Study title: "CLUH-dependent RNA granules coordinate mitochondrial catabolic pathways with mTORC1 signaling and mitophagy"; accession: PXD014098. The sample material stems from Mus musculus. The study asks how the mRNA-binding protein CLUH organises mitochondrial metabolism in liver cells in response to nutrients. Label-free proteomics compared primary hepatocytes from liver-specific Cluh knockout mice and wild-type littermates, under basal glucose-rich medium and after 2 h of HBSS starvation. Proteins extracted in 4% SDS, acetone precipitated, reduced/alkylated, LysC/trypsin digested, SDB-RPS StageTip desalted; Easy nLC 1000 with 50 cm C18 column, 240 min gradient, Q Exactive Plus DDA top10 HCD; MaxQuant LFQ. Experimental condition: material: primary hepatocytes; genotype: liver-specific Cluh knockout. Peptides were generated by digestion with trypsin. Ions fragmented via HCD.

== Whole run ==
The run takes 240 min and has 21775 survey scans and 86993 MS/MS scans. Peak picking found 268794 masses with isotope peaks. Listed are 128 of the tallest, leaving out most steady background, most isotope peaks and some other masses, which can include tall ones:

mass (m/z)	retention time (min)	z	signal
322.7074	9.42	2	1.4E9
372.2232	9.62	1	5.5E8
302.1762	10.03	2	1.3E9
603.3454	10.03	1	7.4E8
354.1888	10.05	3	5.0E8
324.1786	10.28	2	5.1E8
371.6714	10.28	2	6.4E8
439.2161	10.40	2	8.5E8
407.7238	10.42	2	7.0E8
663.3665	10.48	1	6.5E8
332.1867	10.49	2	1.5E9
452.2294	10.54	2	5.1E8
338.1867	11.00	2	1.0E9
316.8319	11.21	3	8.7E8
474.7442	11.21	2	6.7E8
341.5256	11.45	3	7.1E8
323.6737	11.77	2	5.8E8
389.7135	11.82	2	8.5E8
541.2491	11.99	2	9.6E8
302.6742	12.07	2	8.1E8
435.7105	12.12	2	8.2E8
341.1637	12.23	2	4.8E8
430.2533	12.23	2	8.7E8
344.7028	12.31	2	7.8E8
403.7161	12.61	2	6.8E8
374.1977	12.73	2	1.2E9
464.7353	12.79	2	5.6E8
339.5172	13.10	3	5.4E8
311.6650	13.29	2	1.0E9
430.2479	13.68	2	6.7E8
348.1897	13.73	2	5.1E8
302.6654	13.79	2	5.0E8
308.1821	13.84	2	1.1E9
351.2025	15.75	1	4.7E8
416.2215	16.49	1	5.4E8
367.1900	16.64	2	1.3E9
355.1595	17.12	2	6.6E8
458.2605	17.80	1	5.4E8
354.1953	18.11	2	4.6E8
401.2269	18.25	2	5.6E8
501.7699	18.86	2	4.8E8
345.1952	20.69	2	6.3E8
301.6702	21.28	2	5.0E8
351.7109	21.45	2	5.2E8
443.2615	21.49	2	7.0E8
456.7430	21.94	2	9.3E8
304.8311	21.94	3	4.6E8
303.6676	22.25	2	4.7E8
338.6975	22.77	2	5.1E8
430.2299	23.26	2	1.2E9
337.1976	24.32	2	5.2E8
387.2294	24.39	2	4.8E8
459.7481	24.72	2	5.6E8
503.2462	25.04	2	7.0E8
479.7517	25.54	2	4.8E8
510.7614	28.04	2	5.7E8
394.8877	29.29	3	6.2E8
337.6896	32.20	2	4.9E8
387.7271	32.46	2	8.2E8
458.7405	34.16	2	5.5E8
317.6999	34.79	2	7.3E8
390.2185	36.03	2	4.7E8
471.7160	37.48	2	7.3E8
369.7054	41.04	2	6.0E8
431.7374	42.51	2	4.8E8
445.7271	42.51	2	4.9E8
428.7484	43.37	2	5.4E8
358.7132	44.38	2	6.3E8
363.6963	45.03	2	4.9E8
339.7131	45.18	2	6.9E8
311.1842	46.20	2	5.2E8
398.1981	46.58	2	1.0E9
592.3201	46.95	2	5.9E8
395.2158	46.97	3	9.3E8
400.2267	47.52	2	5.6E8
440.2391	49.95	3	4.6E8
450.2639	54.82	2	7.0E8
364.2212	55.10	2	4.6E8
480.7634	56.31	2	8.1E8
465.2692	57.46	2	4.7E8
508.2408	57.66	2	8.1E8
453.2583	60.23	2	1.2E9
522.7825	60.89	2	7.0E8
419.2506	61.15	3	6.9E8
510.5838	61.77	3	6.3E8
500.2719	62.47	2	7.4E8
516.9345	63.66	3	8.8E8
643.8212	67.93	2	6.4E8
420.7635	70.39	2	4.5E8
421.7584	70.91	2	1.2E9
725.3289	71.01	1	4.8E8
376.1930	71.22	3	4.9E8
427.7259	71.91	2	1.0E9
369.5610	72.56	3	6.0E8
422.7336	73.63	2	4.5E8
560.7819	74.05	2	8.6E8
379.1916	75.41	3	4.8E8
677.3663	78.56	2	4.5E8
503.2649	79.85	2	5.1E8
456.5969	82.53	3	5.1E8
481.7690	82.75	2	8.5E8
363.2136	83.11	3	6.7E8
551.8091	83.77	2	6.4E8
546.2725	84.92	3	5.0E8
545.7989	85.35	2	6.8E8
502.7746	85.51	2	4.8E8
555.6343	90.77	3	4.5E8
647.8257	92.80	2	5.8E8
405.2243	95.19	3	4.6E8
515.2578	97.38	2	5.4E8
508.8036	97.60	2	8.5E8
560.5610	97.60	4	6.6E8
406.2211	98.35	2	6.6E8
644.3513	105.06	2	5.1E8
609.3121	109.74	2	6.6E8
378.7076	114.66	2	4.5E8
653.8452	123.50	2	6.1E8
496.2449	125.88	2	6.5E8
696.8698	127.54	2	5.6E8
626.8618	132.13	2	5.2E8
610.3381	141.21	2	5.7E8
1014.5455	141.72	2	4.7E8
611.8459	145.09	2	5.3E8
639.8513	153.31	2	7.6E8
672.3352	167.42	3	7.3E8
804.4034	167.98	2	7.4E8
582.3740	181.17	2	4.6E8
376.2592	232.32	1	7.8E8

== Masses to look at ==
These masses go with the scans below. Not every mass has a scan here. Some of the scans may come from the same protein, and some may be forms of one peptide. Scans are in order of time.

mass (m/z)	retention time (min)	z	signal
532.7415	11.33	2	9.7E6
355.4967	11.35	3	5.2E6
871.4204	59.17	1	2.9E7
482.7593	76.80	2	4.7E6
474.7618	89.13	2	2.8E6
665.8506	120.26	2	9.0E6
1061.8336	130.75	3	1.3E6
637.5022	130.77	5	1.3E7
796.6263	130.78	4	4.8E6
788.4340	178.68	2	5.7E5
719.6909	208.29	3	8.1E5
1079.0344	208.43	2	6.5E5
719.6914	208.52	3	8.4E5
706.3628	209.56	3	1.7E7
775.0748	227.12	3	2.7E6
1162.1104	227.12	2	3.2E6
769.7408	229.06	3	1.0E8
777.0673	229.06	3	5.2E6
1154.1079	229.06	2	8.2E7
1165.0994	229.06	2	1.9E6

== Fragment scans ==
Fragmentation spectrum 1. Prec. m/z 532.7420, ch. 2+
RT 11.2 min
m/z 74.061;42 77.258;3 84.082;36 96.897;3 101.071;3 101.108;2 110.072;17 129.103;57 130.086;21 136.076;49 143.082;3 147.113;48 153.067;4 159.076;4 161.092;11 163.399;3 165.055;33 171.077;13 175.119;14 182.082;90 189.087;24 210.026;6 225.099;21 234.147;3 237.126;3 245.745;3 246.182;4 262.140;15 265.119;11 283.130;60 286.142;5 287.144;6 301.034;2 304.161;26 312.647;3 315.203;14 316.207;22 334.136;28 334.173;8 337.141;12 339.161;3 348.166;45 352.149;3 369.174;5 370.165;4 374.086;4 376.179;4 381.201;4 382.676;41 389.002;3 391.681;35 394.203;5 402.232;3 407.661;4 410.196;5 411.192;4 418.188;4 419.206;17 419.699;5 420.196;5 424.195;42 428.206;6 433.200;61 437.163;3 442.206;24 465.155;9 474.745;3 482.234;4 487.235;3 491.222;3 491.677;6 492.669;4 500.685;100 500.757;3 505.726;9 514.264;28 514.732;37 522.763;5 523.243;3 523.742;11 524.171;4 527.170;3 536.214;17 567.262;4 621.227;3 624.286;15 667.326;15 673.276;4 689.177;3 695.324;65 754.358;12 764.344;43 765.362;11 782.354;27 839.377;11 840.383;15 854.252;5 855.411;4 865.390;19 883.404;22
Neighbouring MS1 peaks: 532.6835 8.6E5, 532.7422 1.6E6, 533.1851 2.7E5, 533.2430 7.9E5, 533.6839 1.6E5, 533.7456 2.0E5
Peak annotations: y1 = 182.082 | b7 = 695.324 | b9-H2O^2 = 433.200 | y2 = 283.130 | imm(Y) = 136.076 | b7^2 = 348.166 | b8-H2O = 764.344 | imm(T) = 74.061 | b8-H2O^2 = 382.676 | b8^2 = 391.681 | b8 = 782.354 | b9^2 = 442.206 | ST internal = 189.087 | b9 = 883.404 | b2 = 225.099 | b9-H2O = 865.390 | imm(H) = 110.072 | y8 = 840.383 | a7 = 667.326 | b6 = 624.286 | ST-H2O internal = 171.077 | a8 = 754.358 | ST-CO internal = 161.092 | y2-H2O = 265.119 | p-H2O^2 = 523.742 | y3 = 370.165 | b5 = 567.262 | AS internal = 159.076 | a9 = 855.411 | b3 = 381.201 | b7-H2O^2 = 339.161 | y3-H2O = 352.149 | b6^2 = 312.647
Putative peptide: SHRDAGASTY, probability 0.99

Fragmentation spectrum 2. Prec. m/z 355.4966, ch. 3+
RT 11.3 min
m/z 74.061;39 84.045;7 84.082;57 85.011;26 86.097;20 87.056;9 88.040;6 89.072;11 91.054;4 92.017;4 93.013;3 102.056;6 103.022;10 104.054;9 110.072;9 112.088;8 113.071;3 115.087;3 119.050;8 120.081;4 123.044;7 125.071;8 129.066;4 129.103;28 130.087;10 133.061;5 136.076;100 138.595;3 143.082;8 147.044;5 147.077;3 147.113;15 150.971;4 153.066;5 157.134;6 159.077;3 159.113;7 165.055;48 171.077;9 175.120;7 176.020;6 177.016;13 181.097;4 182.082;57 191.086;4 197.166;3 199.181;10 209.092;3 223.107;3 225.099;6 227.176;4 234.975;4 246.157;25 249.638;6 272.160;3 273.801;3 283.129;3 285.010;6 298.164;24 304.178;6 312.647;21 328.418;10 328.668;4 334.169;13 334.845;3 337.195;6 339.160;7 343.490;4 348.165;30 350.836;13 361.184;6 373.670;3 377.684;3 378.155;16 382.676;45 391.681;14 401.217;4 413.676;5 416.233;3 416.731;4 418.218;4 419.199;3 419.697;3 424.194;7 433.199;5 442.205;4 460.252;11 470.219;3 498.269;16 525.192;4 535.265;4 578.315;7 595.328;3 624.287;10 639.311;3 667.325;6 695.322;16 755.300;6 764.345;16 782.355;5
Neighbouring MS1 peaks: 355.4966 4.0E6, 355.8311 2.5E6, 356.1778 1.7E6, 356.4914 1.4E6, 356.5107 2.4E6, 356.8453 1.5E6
The same neutral mass as scan 1, at another charge and at about the same time. Shared peaks include scan 1's b6^2, b7, b7^2, b8, b8^2, b9^2, y1 and y2.
Peak annotations: imm(Y) = 136.076 | y1 = 182.082 | b8-H2O^2 = 382.676 | imm(T) = 74.061 | b7^2 = 348.165 | b6^2 = 312.647 | b8-H2O = 764.345 | b7 = 695.322 | b8^2 = 391.681 | b6 = 624.287 | imm(H) = 110.072 | imm(R-NH3) = 112.088 | b7-H2O^2 = 339.160 | imm(D) = 88.040 | a7 = 667.325 | b2 = 225.099 | b9-H2O^2 = 433.199 | b8 = 782.355 | b9^2 = 442.205 | y2 = 283.129
Putative peptide: SHRDAGASTY, probability 0.95

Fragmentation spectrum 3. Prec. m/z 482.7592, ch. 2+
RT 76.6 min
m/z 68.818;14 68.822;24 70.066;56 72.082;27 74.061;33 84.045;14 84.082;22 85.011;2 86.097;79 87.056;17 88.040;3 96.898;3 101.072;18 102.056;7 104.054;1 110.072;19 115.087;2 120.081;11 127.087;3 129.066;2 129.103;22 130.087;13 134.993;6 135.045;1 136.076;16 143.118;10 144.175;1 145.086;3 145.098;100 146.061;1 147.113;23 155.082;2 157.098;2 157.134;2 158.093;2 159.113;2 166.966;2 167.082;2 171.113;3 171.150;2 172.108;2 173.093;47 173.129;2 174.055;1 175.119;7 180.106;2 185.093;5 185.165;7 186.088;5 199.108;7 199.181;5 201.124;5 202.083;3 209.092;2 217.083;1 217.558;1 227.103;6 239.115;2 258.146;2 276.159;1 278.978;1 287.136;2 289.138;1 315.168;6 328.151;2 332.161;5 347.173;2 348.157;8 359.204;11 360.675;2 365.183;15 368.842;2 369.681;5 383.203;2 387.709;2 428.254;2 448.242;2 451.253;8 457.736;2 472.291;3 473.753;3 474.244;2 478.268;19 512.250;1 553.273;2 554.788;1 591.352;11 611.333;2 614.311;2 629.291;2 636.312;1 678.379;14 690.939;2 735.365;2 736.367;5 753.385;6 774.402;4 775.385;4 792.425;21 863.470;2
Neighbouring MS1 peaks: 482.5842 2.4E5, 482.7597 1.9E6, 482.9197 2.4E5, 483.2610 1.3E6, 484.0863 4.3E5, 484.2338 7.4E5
Peak annotations: a2 = 145.098 | imm(L/I) = 86.097 | b2 = 173.093 | a1 = 74.061 | y1 = 147.113 | imm(K-NH3) = 84.082 | y1-H2O = 129.103 | y6 = 792.425 | y3 = 478.268 | imm(N) = 87.056 | y2 = 365.183 | y5 = 678.379 | y1-NH3 = 130.087 | y4 = 591.352 | y2-NH3 = 348.157 | NSL internal = 315.168 | SL internal = 201.124 | AN internal = 186.088 | LW(+31.99) internal = 332.161 | p-H2O^2 = 473.753 | NS internal = 202.083 | SL-CO internal = 173.129 | y6-H2O^2 = 387.709 | NSLL internal = 428.254 | y2-H2O = 347.173 | b3 = 287.136 | AN-CO internal = 158.093 | b2-H2O = 155.082 | y7 = 863.470 | p-NH3^2 = 474.244
Putative peptide: TANSLLW(+31.99)K, probability 0.90

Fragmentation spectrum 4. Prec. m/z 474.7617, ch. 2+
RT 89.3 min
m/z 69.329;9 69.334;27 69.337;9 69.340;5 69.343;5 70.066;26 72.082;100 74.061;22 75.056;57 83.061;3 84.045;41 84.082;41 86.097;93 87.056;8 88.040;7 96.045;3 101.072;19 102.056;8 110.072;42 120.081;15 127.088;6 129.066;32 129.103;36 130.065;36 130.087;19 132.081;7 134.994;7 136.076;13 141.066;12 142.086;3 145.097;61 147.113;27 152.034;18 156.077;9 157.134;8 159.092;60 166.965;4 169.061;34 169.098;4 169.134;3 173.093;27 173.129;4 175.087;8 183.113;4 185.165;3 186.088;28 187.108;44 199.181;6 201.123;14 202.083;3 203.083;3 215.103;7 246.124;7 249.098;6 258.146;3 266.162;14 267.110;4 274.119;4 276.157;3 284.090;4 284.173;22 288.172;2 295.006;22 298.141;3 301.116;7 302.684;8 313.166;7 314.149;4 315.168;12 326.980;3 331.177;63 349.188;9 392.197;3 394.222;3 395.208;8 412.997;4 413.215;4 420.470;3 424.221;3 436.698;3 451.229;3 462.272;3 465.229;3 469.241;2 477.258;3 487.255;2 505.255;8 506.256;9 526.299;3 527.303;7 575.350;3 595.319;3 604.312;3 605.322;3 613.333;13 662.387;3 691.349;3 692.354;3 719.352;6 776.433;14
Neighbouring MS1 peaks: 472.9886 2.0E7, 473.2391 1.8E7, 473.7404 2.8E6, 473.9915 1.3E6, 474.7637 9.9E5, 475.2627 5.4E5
Compared with scan 3, this peptide measures about 16.00 Da lighter. The peaks in common include that scan's b2 and y1. Moved by the same mass: that scan's y2 to 349.188, y3 to 462.272, y5 to 662.387, y6 to 776.433.
Peak annotations: imm(L/I) = 86.097 | y2-H2O = 331.177 | a2 = 145.097 | imm(W) = 159.092 | imm(K-NH3) = 84.082 | y1-H2O = 129.103 | b2 = 173.093 | y1 = 147.113 | a1 = 74.061 | y1-NH3 = 130.087 | y6 = 776.433 | NSL internal = 315.168 | y2 = 349.188 | imm(N) = 87.056 | y3 = 462.272 | y5 = 662.387 | b5 = 487.255 | b5-H2O = 469.241
Putative peptide: TANSLLW(+15.99)K, probability 0.75

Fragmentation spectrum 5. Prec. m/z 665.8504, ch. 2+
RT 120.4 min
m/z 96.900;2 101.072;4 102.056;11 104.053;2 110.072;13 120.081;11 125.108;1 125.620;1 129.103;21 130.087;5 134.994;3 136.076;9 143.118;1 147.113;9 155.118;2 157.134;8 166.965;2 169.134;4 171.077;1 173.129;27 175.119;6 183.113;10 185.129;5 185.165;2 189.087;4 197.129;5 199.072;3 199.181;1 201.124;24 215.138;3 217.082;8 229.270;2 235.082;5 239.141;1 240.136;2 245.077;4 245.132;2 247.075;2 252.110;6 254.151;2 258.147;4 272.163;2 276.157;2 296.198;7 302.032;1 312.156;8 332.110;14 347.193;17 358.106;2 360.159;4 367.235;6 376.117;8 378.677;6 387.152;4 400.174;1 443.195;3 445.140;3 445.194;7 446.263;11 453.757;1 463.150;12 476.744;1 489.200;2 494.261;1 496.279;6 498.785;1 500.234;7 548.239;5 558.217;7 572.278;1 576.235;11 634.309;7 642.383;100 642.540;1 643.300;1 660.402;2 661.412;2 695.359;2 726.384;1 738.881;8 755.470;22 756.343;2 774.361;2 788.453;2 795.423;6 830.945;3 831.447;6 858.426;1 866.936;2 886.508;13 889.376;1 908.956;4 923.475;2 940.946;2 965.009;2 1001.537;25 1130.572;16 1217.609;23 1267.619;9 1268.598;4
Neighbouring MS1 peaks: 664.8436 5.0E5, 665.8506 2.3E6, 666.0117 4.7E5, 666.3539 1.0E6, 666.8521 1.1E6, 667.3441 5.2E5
Peak annotations: y6 = 642.383 | a2 = 173.129 | y9 = 1001.537 | b2 = 201.124 | y11 = 1217.609 | y7 = 755.470 | y1-H2O = 129.103 | y3 = 347.193 | y10 = 1130.572 | SEN(+0.98) internal = 332.110 | y8 = 886.508 | SEN(+0.98)M internal = 463.150 | y4 = 446.263 | imm(E) = 102.056 | b5 = 576.235 | b2-H2O = 183.113 | y1 = 147.113 | SE internal = 217.082 | b3-H2O = 312.156 | EN(+0.98)M internal = 376.117 | b4 = 445.194 | PVV internal = 296.198 | PVVAE internal = 496.279 | PVVA internal = 367.235 | y1-NH3 = 130.087 | PV internal = 197.129 | a5 = 548.239 | EN(+0.98) internal = 245.077 | y2-H2O = 258.147 | PV-CO internal = 169.134 | SE-CO internal = 189.087 | N(+0.98)MI internal = 360.159 | SE-H2O internal = 199.072 | N(+0.98)M internal = 247.075 | y2 = 276.157 | MI internal = 245.132 | imm(M) = 104.053 | EN(+0.98)M-H2O internal = 358.106 | EN(+0.98)MI internal = 489.200
Putative peptide: ISEN(+0.98)MIPVVAEK, probability 0.99

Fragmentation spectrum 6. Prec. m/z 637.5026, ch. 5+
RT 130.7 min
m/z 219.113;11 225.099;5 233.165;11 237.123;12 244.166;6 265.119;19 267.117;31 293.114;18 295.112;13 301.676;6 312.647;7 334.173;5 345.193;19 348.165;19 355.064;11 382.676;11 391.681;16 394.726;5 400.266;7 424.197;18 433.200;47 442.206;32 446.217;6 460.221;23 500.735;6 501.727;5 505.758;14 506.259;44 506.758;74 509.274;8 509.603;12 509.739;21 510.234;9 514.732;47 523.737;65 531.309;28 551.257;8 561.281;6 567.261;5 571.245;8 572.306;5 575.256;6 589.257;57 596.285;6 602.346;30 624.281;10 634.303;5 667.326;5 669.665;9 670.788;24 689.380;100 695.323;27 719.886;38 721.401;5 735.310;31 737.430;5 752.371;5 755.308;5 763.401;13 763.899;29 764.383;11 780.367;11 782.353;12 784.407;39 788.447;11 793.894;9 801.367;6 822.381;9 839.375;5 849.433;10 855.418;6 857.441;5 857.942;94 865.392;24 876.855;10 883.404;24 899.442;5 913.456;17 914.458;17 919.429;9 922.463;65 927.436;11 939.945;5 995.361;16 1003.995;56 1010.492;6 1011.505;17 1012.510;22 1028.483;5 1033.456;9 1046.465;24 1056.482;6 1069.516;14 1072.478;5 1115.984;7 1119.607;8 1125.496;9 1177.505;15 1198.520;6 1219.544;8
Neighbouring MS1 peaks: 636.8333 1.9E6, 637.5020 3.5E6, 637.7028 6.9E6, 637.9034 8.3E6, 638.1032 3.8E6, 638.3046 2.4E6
Against scan 1, this peptide measures about 2119.01 Da heavier. Shared peaks include scan 1's b6, b6^2, b7, b7^2, b8, b8^2, b9 and b9^2.
Peak annotations: y6 = 689.380 | y14^2 = 857.942 | y15^2 = 922.463 | b10^2 = 523.737 | b11^2 = 589.257 | y16^2 = 1003.995 | b9-H2O^2 = 433.200 | b10-H2O^2 = 514.732 | y13^2 = 784.407 | y12^2 = 719.886 | b9^2 = 442.206 | YM-CO internal = 267.117 | b13^2 = 735.310 | y5 = 602.346 | y4 = 531.309 | b7 = 695.323 | b10 = 1046.465 | b9-H2O = 865.392 | b12^2 = 670.788 | b9 = 883.404 | b7^2 = 348.165 | y6^2 = 345.193 | TY internal = 265.119 | YE internal = 293.114 | y15-H2O^2 = 913.456 | b8^2 = 391.681 | b11 = 1177.505 | y17^2 = 1069.516 | YM internal = 295.112 | b8 = 782.353 | TY-CO internal = 237.123 | b8-H2O^2 = 382.676 | y7 = 788.447 | y14-NH3^2 = 849.433 | b6 = 624.281 | y16^3 = 669.665 | y10 = 1119.607 | b6^2 = 312.647 | b19-H2O^2 = 1115.984 | y3 = 400.266 | y2 = 244.166 | SAMR internal = 446.217 | b20^2 = 1198.520 | y5^2 = 301.676 | FEYR internal = 596.285 | y7^2 = 394.726 | a7 = 667.326 | b2 = 225.099 | b18-H2O^2 = 1072.478 | b5 = 567.261
Putative peptide: SHRDAGASTYMYEFEYRPSFVSAMRPK, probability 0.99

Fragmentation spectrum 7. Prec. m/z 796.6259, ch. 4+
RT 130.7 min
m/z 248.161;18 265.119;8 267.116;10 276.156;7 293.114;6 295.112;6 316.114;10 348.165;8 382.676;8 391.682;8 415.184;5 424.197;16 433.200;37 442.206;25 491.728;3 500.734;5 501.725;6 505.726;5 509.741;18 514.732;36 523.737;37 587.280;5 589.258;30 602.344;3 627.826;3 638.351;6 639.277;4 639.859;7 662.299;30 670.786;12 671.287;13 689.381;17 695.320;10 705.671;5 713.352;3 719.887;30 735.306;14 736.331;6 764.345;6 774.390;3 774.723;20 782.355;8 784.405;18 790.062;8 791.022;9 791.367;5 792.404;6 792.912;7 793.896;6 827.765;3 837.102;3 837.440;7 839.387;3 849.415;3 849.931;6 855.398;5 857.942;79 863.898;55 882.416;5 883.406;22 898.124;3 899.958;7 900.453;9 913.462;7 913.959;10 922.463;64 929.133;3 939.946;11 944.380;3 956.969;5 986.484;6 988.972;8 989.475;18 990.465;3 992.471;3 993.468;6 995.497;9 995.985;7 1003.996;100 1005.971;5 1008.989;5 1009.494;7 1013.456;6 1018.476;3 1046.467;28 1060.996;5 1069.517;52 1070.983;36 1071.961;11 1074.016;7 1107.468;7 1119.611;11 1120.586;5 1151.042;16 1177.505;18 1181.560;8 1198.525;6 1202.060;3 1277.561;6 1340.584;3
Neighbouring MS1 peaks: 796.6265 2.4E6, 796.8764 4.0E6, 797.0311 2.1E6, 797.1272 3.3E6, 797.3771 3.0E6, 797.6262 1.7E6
Same neutral mass as scan 6, in a different charge state and at about the same time. Shared peaks include that scan's y6, y10, y12^2, y13^2, y14^2, y15^2, y16^2 and y17^2.
Peak annotations: y16^2 = 1003.996 | y14^2 = 857.942 | y15^2 = 922.463 | y17^2 = 1069.517 | b9-H2O^2 = 433.200 | b10^2 = 523.737 | b10-H2O^2 = 514.732 | b11^2 = 589.258 | y12^2 = 719.887 | b10 = 1046.467 | b9^2 = 442.206 | b9 = 883.406 | y13^2 = 784.405 | b11 = 1177.505 | y6 = 689.381 | y18^2 = 1151.042 | b13^2 = 735.306 | b12^2+i = 671.287 | b12^2 = 670.786 | y10 = 1119.611 | b7 = 695.320 | YM-CO internal = 267.116 | y15-NH3^2 = 913.959 | b8^2 = 391.682 | b8 = 782.355 | b7^2 = 348.165 | TY internal = 265.119 | b8-H2O^2 = 382.676 | y15-H2O^2 = 913.462 | y11^2 = 638.351 | YE internal = 293.114 | b20^2 = 1198.525 | b8-H2O = 764.345 | YM internal = 295.112 | y17-NH3^2 = 1060.996 | a10 = 1018.476 | y5 = 602.344 | y17^3 = 713.352 | b12 = 1340.584
Putative peptide: SHRDAGASTYMYEFEYRPSFVSAMRPK, probability 0.99

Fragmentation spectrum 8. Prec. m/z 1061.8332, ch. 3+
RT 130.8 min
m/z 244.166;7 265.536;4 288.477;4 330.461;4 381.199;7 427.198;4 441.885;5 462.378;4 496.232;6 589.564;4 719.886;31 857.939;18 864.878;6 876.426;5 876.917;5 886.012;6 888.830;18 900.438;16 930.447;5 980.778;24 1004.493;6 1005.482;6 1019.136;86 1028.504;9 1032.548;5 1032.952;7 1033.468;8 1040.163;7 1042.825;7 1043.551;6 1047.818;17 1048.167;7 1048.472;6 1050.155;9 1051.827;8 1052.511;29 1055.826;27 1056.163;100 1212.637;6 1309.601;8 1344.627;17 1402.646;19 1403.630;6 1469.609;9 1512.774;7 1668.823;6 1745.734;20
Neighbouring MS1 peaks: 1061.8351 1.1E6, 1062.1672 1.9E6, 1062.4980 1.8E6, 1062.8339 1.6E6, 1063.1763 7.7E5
The same neutral mass as scan 6, in a different charge state and at about the same time. Shared peaks include that scan's y2, y12^2 and y14^2.
Peak annotations: p-NH3^3 = 1056.163 | y12^2 = 719.886 | p-H2O^3 = 1055.826 | b15 = 1745.734 | y14^2 = 857.939 | y23^2 = 1344.627 | b13 = 1469.609 | y2 = 244.166 | b3 = 381.199 | b17^2 = 1032.952 | b4 = 496.232
Putative peptide: SHRDAGASTYMYEFEYRPSFVSAMRPK, probability 0.60

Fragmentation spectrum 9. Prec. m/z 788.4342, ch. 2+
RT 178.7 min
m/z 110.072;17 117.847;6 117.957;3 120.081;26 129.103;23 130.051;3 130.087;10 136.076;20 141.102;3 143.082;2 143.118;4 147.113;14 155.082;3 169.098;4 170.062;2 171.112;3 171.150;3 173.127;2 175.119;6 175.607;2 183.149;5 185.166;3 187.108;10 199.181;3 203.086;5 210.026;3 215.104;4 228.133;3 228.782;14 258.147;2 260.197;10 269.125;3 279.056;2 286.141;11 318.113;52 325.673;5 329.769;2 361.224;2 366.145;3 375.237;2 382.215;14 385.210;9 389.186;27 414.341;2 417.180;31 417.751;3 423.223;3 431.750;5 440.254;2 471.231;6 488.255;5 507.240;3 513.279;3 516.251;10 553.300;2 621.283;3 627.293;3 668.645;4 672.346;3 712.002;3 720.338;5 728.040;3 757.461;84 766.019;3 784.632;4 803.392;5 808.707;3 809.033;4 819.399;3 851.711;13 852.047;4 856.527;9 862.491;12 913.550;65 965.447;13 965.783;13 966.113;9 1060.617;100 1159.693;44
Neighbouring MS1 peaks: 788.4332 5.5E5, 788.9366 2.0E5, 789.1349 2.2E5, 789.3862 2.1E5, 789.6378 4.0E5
Peak annotations: y10 = 1060.617 | y7 = 757.461 | y9 = 913.550 | b3 = 318.113 | y11 = 1159.693 | b4 = 417.180 | a4 = 389.186 | imm(F) = 120.081 | ADV internal = 286.141 | b5 = 516.251 | SV internal = 187.108 | y8 = 856.527 | ADVV internal = 385.210 | y1 = 175.119 | b2 = 203.086 | b7 = 720.338 | a5 = 488.255 | DV internal = 215.104 | SV-H2O internal = 169.098 | y3 = 361.224
Putative peptide: MADVVFGVPSVIVSR, probability 0.99

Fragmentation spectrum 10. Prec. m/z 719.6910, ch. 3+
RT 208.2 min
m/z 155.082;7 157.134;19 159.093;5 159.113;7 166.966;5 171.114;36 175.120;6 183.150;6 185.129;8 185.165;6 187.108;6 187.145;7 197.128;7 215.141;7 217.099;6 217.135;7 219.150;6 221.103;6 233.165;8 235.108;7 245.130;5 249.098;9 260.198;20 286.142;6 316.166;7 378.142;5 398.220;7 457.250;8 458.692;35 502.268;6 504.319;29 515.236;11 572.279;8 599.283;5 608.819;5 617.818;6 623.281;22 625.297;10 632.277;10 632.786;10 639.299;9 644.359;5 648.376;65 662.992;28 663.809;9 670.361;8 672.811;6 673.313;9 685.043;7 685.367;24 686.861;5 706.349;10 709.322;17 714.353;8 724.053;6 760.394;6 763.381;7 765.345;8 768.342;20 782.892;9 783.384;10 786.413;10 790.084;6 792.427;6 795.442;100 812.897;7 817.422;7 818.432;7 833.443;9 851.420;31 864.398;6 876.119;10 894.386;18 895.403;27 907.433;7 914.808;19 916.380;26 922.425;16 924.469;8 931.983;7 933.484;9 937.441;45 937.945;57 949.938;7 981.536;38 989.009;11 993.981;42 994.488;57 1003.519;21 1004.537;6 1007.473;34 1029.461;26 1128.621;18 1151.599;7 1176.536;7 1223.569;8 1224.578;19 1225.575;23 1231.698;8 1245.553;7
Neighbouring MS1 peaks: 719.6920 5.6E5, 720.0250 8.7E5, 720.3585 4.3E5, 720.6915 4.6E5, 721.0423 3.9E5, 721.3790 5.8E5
Peak annotations: y7 = 795.442 | y6 = 648.376 | y18^2+i = 994.488 | y17^2+i = 937.945 | y17^2 = 937.441 | y18^2 = 993.981 | y9 = 981.536 | b2 = 171.114 | b9^2 = 458.692 | y15^2 = 851.420 | y4 = 504.319 | y18^3 = 662.992 | b9 = 916.380 | b10 = 1029.461 | b12-H2O^2 = 623.281 | y2 = 260.198 | y10 = 1128.621 | b10^2 = 515.236 | b12^2 = 632.277 | y17^3 = 625.297 | y14^2 = 782.892 | b13-H2O^2+i = 673.313 | b8 = 765.345 | SV-CO internal = 159.113 | PF-CO internal = 217.135 | b11 = 1176.536 | y7^2 = 398.220 | FS internal = 235.108 | b12-H2O = 1245.553 | SV internal = 187.108 | FS-H2O internal = 217.099 | IGD internal = 286.142 | b13-H2O^2 = 672.811 | PF internal = 245.130
Putative peptide: AVIGDHGDEIFSVFGSPFLK + a sodium ion in place of a proton (+21.982 Da) (site open), probability 0.90

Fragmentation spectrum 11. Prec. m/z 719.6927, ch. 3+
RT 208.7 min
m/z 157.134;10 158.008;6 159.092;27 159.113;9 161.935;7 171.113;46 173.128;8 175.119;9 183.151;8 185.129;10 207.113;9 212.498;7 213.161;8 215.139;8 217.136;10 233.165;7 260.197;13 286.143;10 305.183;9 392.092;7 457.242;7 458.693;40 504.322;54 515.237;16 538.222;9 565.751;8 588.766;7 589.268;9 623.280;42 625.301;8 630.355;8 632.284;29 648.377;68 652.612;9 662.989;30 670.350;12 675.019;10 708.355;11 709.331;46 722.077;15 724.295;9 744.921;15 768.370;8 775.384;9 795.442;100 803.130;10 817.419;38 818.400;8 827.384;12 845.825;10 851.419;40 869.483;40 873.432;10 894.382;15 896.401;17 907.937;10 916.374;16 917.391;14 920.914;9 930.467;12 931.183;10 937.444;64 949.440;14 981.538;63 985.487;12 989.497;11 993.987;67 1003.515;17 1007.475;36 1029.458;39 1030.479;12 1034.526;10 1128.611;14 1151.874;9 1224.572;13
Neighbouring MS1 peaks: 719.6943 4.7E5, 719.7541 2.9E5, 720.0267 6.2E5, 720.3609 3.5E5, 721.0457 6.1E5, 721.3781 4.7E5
The same precursor as scan 10 and at about the same time. A modification may sit on another residue here, which would move the fragments between the two sites. The peaks in common include that scan's y7, y9, y10, y15^2, y17^2, y17^3, y18^2 and y18^3.
Peak annotations: y7 = 795.442 | y6 = 648.377 | y18^2 = 993.987 | y17^2 = 937.444 | y9 = 981.538 | y4 = 504.322 | b2 = 171.113 | b12-H2O^2 = 623.280 | b9^2 = 458.693 | y15^2 = 851.419 | b10 = 1029.458 | y18^3 = 662.989 | b12^2 = 632.284 | b9 = 916.374 | b10^2 = 515.237 | b18^2 = 949.440 | y10 = 1128.611 | y2 = 260.197 | b16^2 = 827.384 | y19-H2O^2 = 1034.526 | b11^2+i = 589.268 | VI internal = 213.161 | y6-H2O = 630.355 | y17^3 = 625.301 | b11^2 = 588.766
Putative peptide: AVIGDHGDEIFSVFGSPFLK and a sodium ion in place of a proton (+21.982 Da), position not fixed by the fragments, probability 0.90

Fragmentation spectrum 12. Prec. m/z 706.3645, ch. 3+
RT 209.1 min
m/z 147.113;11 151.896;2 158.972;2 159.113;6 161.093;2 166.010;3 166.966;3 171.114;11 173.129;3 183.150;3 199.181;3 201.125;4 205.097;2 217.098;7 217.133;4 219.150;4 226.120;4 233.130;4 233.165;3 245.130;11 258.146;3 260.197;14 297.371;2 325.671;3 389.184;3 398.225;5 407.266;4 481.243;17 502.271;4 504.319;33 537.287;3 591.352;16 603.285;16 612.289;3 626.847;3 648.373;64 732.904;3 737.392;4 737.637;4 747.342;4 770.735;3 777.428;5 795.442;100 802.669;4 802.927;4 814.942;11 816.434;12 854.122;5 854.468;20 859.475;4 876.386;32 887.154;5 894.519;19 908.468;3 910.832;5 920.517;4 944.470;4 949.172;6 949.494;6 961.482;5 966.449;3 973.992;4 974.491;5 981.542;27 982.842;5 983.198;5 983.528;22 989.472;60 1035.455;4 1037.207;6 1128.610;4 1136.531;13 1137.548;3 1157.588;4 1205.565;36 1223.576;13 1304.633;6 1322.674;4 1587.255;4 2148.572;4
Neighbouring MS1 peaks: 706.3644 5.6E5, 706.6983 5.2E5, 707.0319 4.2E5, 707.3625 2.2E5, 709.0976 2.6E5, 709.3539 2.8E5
Relative to scan 10, the neutral mass is about 39.98 Da lighter. Recurring here: that scan's b2, y2, y4, y6, y7, y7^2, y9 and y10. Moved by the same mass, divided by the ion's charge: that scan's b9 to 876.386, b10 to 989.472, b11 to 1136.531, b12^2 to 612.289, y18^2 to 973.992.
Peak annotations: y7 = 795.442 | y6 = 648.373 | b10 = 989.472 | b12-H2O = 1205.565 | y4 = 504.319 | b9 = 876.386 | y9 = 981.542 | y8 = 894.519 | FSVF internal = 481.243 | y5 = 591.352 | b12-H2O^2 = 603.285 | y2 = 260.197 | b11 = 1136.531 | b12 = 1223.576 | b2 = 171.114 | PF internal = 245.130 | y1 = 147.113 | b13-H2O = 1304.633 | a10 = 961.482 | y18^2+i = 974.491 | y7^2 = 398.225 | y7-H2O = 777.428 | y3 = 407.266 | y18^2 = 973.992 | b8 = 747.342 | y10 = 1128.610 | PF-CO internal = 217.133 | b7^2 = 325.671 | FGSP internal = 389.184 | b12^2 = 612.289 | FG internal = 205.097
Putative peptide: AVIGDHGD(-18.01)EIFSVFGSPFLK, probability 0.50; AVIGD(-18.01)HGDEIFSVFGSPFLK, probability 0.30
These differ only in where the modification sits.

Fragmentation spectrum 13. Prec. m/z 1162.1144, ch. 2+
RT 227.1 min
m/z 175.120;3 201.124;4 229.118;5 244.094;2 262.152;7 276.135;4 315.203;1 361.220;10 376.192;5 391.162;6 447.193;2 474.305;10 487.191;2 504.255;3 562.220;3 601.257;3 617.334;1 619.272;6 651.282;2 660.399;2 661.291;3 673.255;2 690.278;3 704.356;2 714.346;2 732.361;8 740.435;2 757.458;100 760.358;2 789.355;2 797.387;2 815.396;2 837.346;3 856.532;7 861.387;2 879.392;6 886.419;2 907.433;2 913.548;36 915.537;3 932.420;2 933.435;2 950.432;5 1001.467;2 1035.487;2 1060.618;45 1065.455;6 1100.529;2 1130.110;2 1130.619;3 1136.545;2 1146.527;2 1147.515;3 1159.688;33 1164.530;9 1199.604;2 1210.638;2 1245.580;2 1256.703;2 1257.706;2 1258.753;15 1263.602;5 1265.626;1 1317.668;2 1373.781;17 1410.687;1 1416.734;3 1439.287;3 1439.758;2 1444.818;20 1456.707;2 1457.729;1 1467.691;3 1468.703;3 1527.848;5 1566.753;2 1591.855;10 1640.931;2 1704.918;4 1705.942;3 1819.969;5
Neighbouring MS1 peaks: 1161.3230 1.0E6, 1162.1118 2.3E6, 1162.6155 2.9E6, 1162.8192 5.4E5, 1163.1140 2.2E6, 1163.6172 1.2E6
Against scan 9, the neutral mass is about 747.36 Da heavier. Shared peaks include scan 9's y1, y3, y7, y8, y9, y10 and y11. Moved by the same mass: scan 9's b2 to 950.432 (b8 here), b3 to 1065.455 (b9 here), b4 to 1164.530 (b10 here), b5 to 1263.602 (b11 here), b7 to 1467.691 (b13 here).
Peak annotations: y7 = 757.458 | y10 = 1060.618 | y9 = 913.548 | y11 = 1159.688 | y14 = 1444.818 | y13 = 1373.781 | y12 = 1258.753 | y15 = 1591.855 | y4 = 474.305 | y3 = 361.220 | b10 = 1164.530 | b6 = 732.361 | y2 = 262.152 | y8 = 856.532 | b7 = 879.392 | b9 = 1065.455 | FQD internal = 391.162 | b5 = 619.272 | y17 = 1819.969 | b8 = 950.432 | b11 = 1263.602 | y15-CH4SO = 1527.848 | b3 = 376.192 | b2 = 229.118 | FQ internal = 276.135 | a2 = 201.124 | p-CH4SO^2+i = 1130.619 | y1 = 175.120 | b5-H2O = 601.257 | b13+i = 1468.703 | b13 = 1467.691 | b10-CH4SO = 1100.529 | b10-H2O = 1146.527 | b7-H2O = 861.387 | b11-CH4SO = 1199.604 | b6-H2O = 714.346 | DLM(+15.99)A internal = 447.193 | b11-H2O = 1245.580 | b9-CH4SO = 1001.467 | y7-NH3 = 740.435 | p-CH4SO^2 = 1130.110 | b7-CH4SO = 815.396 | QD internal = 244.094 | b8-H2O = 932.420 | b14 = 1566.753 | y16-CH4SO = 1640.931 | y6 = 660.399
Putative peptide: DLFQDLM(+15.99)ADVVFGVPSVIVSR, probability 0.90

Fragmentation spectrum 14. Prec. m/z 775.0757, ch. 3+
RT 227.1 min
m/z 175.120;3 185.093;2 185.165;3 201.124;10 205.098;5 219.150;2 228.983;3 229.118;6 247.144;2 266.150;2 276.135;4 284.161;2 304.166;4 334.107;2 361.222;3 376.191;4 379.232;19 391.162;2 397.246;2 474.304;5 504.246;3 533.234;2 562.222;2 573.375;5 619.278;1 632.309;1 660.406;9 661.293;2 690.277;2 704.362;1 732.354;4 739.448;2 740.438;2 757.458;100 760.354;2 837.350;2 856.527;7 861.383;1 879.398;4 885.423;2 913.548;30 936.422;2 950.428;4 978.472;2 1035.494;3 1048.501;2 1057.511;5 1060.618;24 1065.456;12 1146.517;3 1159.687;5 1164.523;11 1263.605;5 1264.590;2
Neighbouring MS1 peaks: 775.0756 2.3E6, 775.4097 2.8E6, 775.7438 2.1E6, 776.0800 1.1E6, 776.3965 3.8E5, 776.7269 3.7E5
The same neutral mass as scan 13, at another charge and at about the same time. Recurring here: scan 13's y3, y4, y6, y7, y8, y9, y10 and y11.
Peak annotations: y7 = 757.458 | y9 = 913.548 | y10 = 1060.618 | y7^2 = 379.232 | b9 = 1065.456 | b10 = 1164.523 | a2 = 201.124 | y6 = 660.406 | y8 = 856.527 | b2 = 229.118 | b11 = 1263.605 | y11 = 1159.687 | y4 = 474.304 | y5 = 573.375 | FG internal = 205.098 | b7 = 879.398 | VFG internal = 304.166 | b6 = 732.354 | b3 = 376.191 | b8 = 950.428 | FQ internal = 276.135 | y3 = 361.222 | y1 = 175.120 | b10-H2O = 1146.517 | b4 = 504.246 | VPS internal = 284.161 | VF-CO internal = 219.150 | PS internal = 185.093 | PSVI internal = 397.246 | VF internal = 247.144 | M(+15.99)AD internal = 334.107 | VPS-H2O internal = 266.150 | y7-H2O = 739.448 | y7-NH3 = 740.438 | FQD internal = 391.162 | b5 = 619.278 | a6 = 704.362 | b7-H2O = 861.383
Putative peptide: DLFQDLM(+15.99)ADVVFGVPSVIVSR, probability 0.99

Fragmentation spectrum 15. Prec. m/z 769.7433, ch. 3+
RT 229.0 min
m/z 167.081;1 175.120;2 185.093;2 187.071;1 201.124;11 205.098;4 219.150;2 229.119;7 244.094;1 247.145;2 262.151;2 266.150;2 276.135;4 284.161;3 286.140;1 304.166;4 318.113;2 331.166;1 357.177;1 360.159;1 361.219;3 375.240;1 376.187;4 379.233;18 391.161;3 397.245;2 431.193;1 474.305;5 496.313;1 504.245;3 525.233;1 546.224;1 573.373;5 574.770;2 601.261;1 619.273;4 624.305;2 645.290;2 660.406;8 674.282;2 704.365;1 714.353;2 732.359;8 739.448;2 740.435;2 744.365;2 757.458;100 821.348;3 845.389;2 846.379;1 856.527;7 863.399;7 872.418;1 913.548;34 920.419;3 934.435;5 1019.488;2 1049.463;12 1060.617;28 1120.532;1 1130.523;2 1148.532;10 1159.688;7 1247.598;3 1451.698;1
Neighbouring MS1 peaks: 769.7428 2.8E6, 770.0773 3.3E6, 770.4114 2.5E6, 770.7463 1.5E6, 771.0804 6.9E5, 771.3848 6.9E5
Against scan 14, the neutral mass is about 16.00 Da lighter. Shared peaks include scan 14's y5, y6, y7, y7^2, y8, y9, y10 and y11. Shifted by that mass: that scan's b7 to 863.399, b8 to 934.435, b9 to 1049.463, b10 to 1148.532, b11 to 1247.598.
Peak annotations: y7 = 757.458 | y9 = 913.548 | y10 = 1060.617 | y7^2 = 379.233 | b9 = 1049.463 | a2 = 201.124 | b10 = 1148.532 | y6 = 660.406 | b6 = 732.359 | b2 = 229.119 | b7 = 863.399 | y11 = 1159.688 | y8 = 856.527 | y4 = 474.305 | b8 = 934.435 | y5 = 573.373 | FG internal = 205.098 | VFG internal = 304.166 | b5 = 619.273 | b3 = 376.187 | FQ internal = 276.135 | b11 = 1247.598 | FQD internal = 391.161 | y3 = 361.219 | b4 = 504.245 | VPS internal = 284.161 | PS internal = 185.093 | VPS-H2O internal = 266.150 | y1 = 175.120 | y7-H2O = 739.448 | y7-NH3 = 740.435 | MAD internal = 318.113 | y2 = 262.151 | b10-H2O = 1130.523 | VF internal = 247.145 | PSVI internal = 397.245 | VF-CO internal = 219.150 | b7-H2O = 845.389 | b6-H2O = 714.353 | b5-H2O = 601.261 | a6 = 704.365 | QD internal = 244.094 | AD internal = 187.071 | PS-H2O internal = 167.081 | DLM internal = 360.159 | QDL internal = 357.177 | PSVIV internal = 496.313 | b13 = 1451.698 | DLMA internal = 431.193 | b7-NH3 = 846.379 | ADV internal = 286.140 | a10 = 1120.532
Putative peptide: DLFQDLMADVVFGVPSVIVSR, probability 0.99

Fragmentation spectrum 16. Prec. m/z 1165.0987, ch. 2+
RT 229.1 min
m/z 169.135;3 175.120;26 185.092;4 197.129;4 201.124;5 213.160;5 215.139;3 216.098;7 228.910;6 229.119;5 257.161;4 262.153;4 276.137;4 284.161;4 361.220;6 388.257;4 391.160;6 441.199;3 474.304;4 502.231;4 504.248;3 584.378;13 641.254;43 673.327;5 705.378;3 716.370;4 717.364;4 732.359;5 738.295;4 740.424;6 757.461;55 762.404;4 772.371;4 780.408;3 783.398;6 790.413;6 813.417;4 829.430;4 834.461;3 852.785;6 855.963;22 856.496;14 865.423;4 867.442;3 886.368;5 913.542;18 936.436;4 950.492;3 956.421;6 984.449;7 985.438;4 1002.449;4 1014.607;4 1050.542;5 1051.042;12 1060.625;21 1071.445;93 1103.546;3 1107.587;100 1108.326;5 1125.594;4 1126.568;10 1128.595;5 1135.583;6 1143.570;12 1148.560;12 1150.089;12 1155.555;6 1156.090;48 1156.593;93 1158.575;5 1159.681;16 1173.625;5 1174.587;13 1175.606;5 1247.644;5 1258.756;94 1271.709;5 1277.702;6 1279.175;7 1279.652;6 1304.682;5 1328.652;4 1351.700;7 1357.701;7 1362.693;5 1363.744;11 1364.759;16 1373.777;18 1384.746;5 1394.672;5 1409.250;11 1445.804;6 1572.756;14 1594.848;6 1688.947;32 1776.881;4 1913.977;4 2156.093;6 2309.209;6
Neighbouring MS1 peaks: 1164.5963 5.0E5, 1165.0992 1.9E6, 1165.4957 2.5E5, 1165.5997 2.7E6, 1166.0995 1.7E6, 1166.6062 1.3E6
Compared with scan 15, the neutral mass is about 21.97 Da heavier. Recurring here: that scan's y1, y2, y3, y4, y7, y9, y10 and y11. Shifted by that mass: scan 15's b5 to 641.254, b8 to 956.421, b9 to 1071.445.
Peak annotations: y20^2 = 1107.587 | y12 = 1258.756 | b9 = 1071.445 | p-NH3^2 = 1156.593 | y7 = 757.461 | p-H2O^2 = 1156.090 | b5 = 641.254 | y16 = 1688.947 | y1 = 175.120 | y10 = 1060.625 | y9 = 913.542 | y13 = 1373.777 | y11 = 1159.681 | b14 = 1572.756 | y19^2 = 1051.042 | b8 = 956.421 | y7-NH3 = 740.424 | y3 = 361.220 | VI internal = 213.160 | b2 = 229.119 | a2 = 201.124 | y4 = 474.304 | FQ internal = 276.137 | VP internal = 197.129 | PS internal = 185.092 | y2 = 262.153 | VPS internal = 284.161 | VP-CO internal = 169.135 | b4 = 504.248
Putative peptide: DLFQDLMADVVFGVPSVIVSR + a sodium ion in place of a proton (+21.982 Da) (site open), probability 0.90

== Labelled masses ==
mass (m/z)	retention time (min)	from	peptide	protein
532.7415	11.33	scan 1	SHRDAGASTY	Ces1d
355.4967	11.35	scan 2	SHRDAGASTY	Ces1d
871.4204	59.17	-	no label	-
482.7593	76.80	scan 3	TANSLLW(+31.99)K	Ces1d
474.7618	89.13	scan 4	TANSLLW(+15.99)K (uncertain)	Ces1d, if the peptide is right
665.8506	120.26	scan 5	ISEN(+0.98)MIPVVAEK	Ces1d
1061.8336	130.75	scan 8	SHRDAGASTYMYEFEYRPSFVSAMRPK (uncertain)	Ces1d, if the peptide is right
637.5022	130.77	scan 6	SHRDAGASTYMYEFEYRPSFVSAMRPK	Ces1d
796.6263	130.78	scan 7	SHRDAGASTYMYEFEYRPSFVSAMRPK	Ces1d
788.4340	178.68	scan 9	MADVVFGVPSVIVSR	Ces1d
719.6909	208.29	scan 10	AVIGDHGDEIFSVFGSPFLK + a sodium ion in place of a proton (+21.982 Da) (site open)	Ces1d
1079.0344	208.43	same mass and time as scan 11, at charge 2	AVIGDHGDEIFSVFGSPFLK with a sodium ion in place of a proton (+21.982 Da); the site is not settled	Ces1d
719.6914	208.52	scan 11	AVIGDHGDEIFSVFGSPFLK + a sodium ion in place of a proton (+21.982 Da) (site open)	Ces1d
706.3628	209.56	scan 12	AVIGDHGD(-18.01)EIFSVFGSPFLK (site uncertain)	Ces1d
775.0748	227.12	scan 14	DLFQDLM(+15.99)ADVVFGVPSVIVSR	Ces1d
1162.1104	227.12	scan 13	DLFQDLM(+15.99)ADVVFGVPSVIVSR	Ces1d
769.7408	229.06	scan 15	DLFQDLMADVVFGVPSVIVSR	Ces1d
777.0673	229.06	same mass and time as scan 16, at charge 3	DLFQDLMADVVFGVPSVIVSR, carrying a sodium ion in place of a proton (+21.982 Da) at an undetermined site	Ces1d
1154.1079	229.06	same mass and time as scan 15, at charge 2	DLFQDLMADVVFGVPSVIVSR	Ces1d
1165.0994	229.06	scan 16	DLFQDLMADVVFGVPSVIVSR with a sodium ion in place of a proton (+21.982 Da); the site is not settled	Ces1d

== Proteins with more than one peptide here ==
- Scans 1, 2, 3, 5, 6, 7, 9, 10, 11, 12, 13, 14, 15 and 16: 7 peptides of Carboxylesterase 1D (Ces1d, Q8VCT4). These scans cover residues 375-382, 389-400 and 413-480 of its 565 residues. Scans 4 and 8 may belong here too.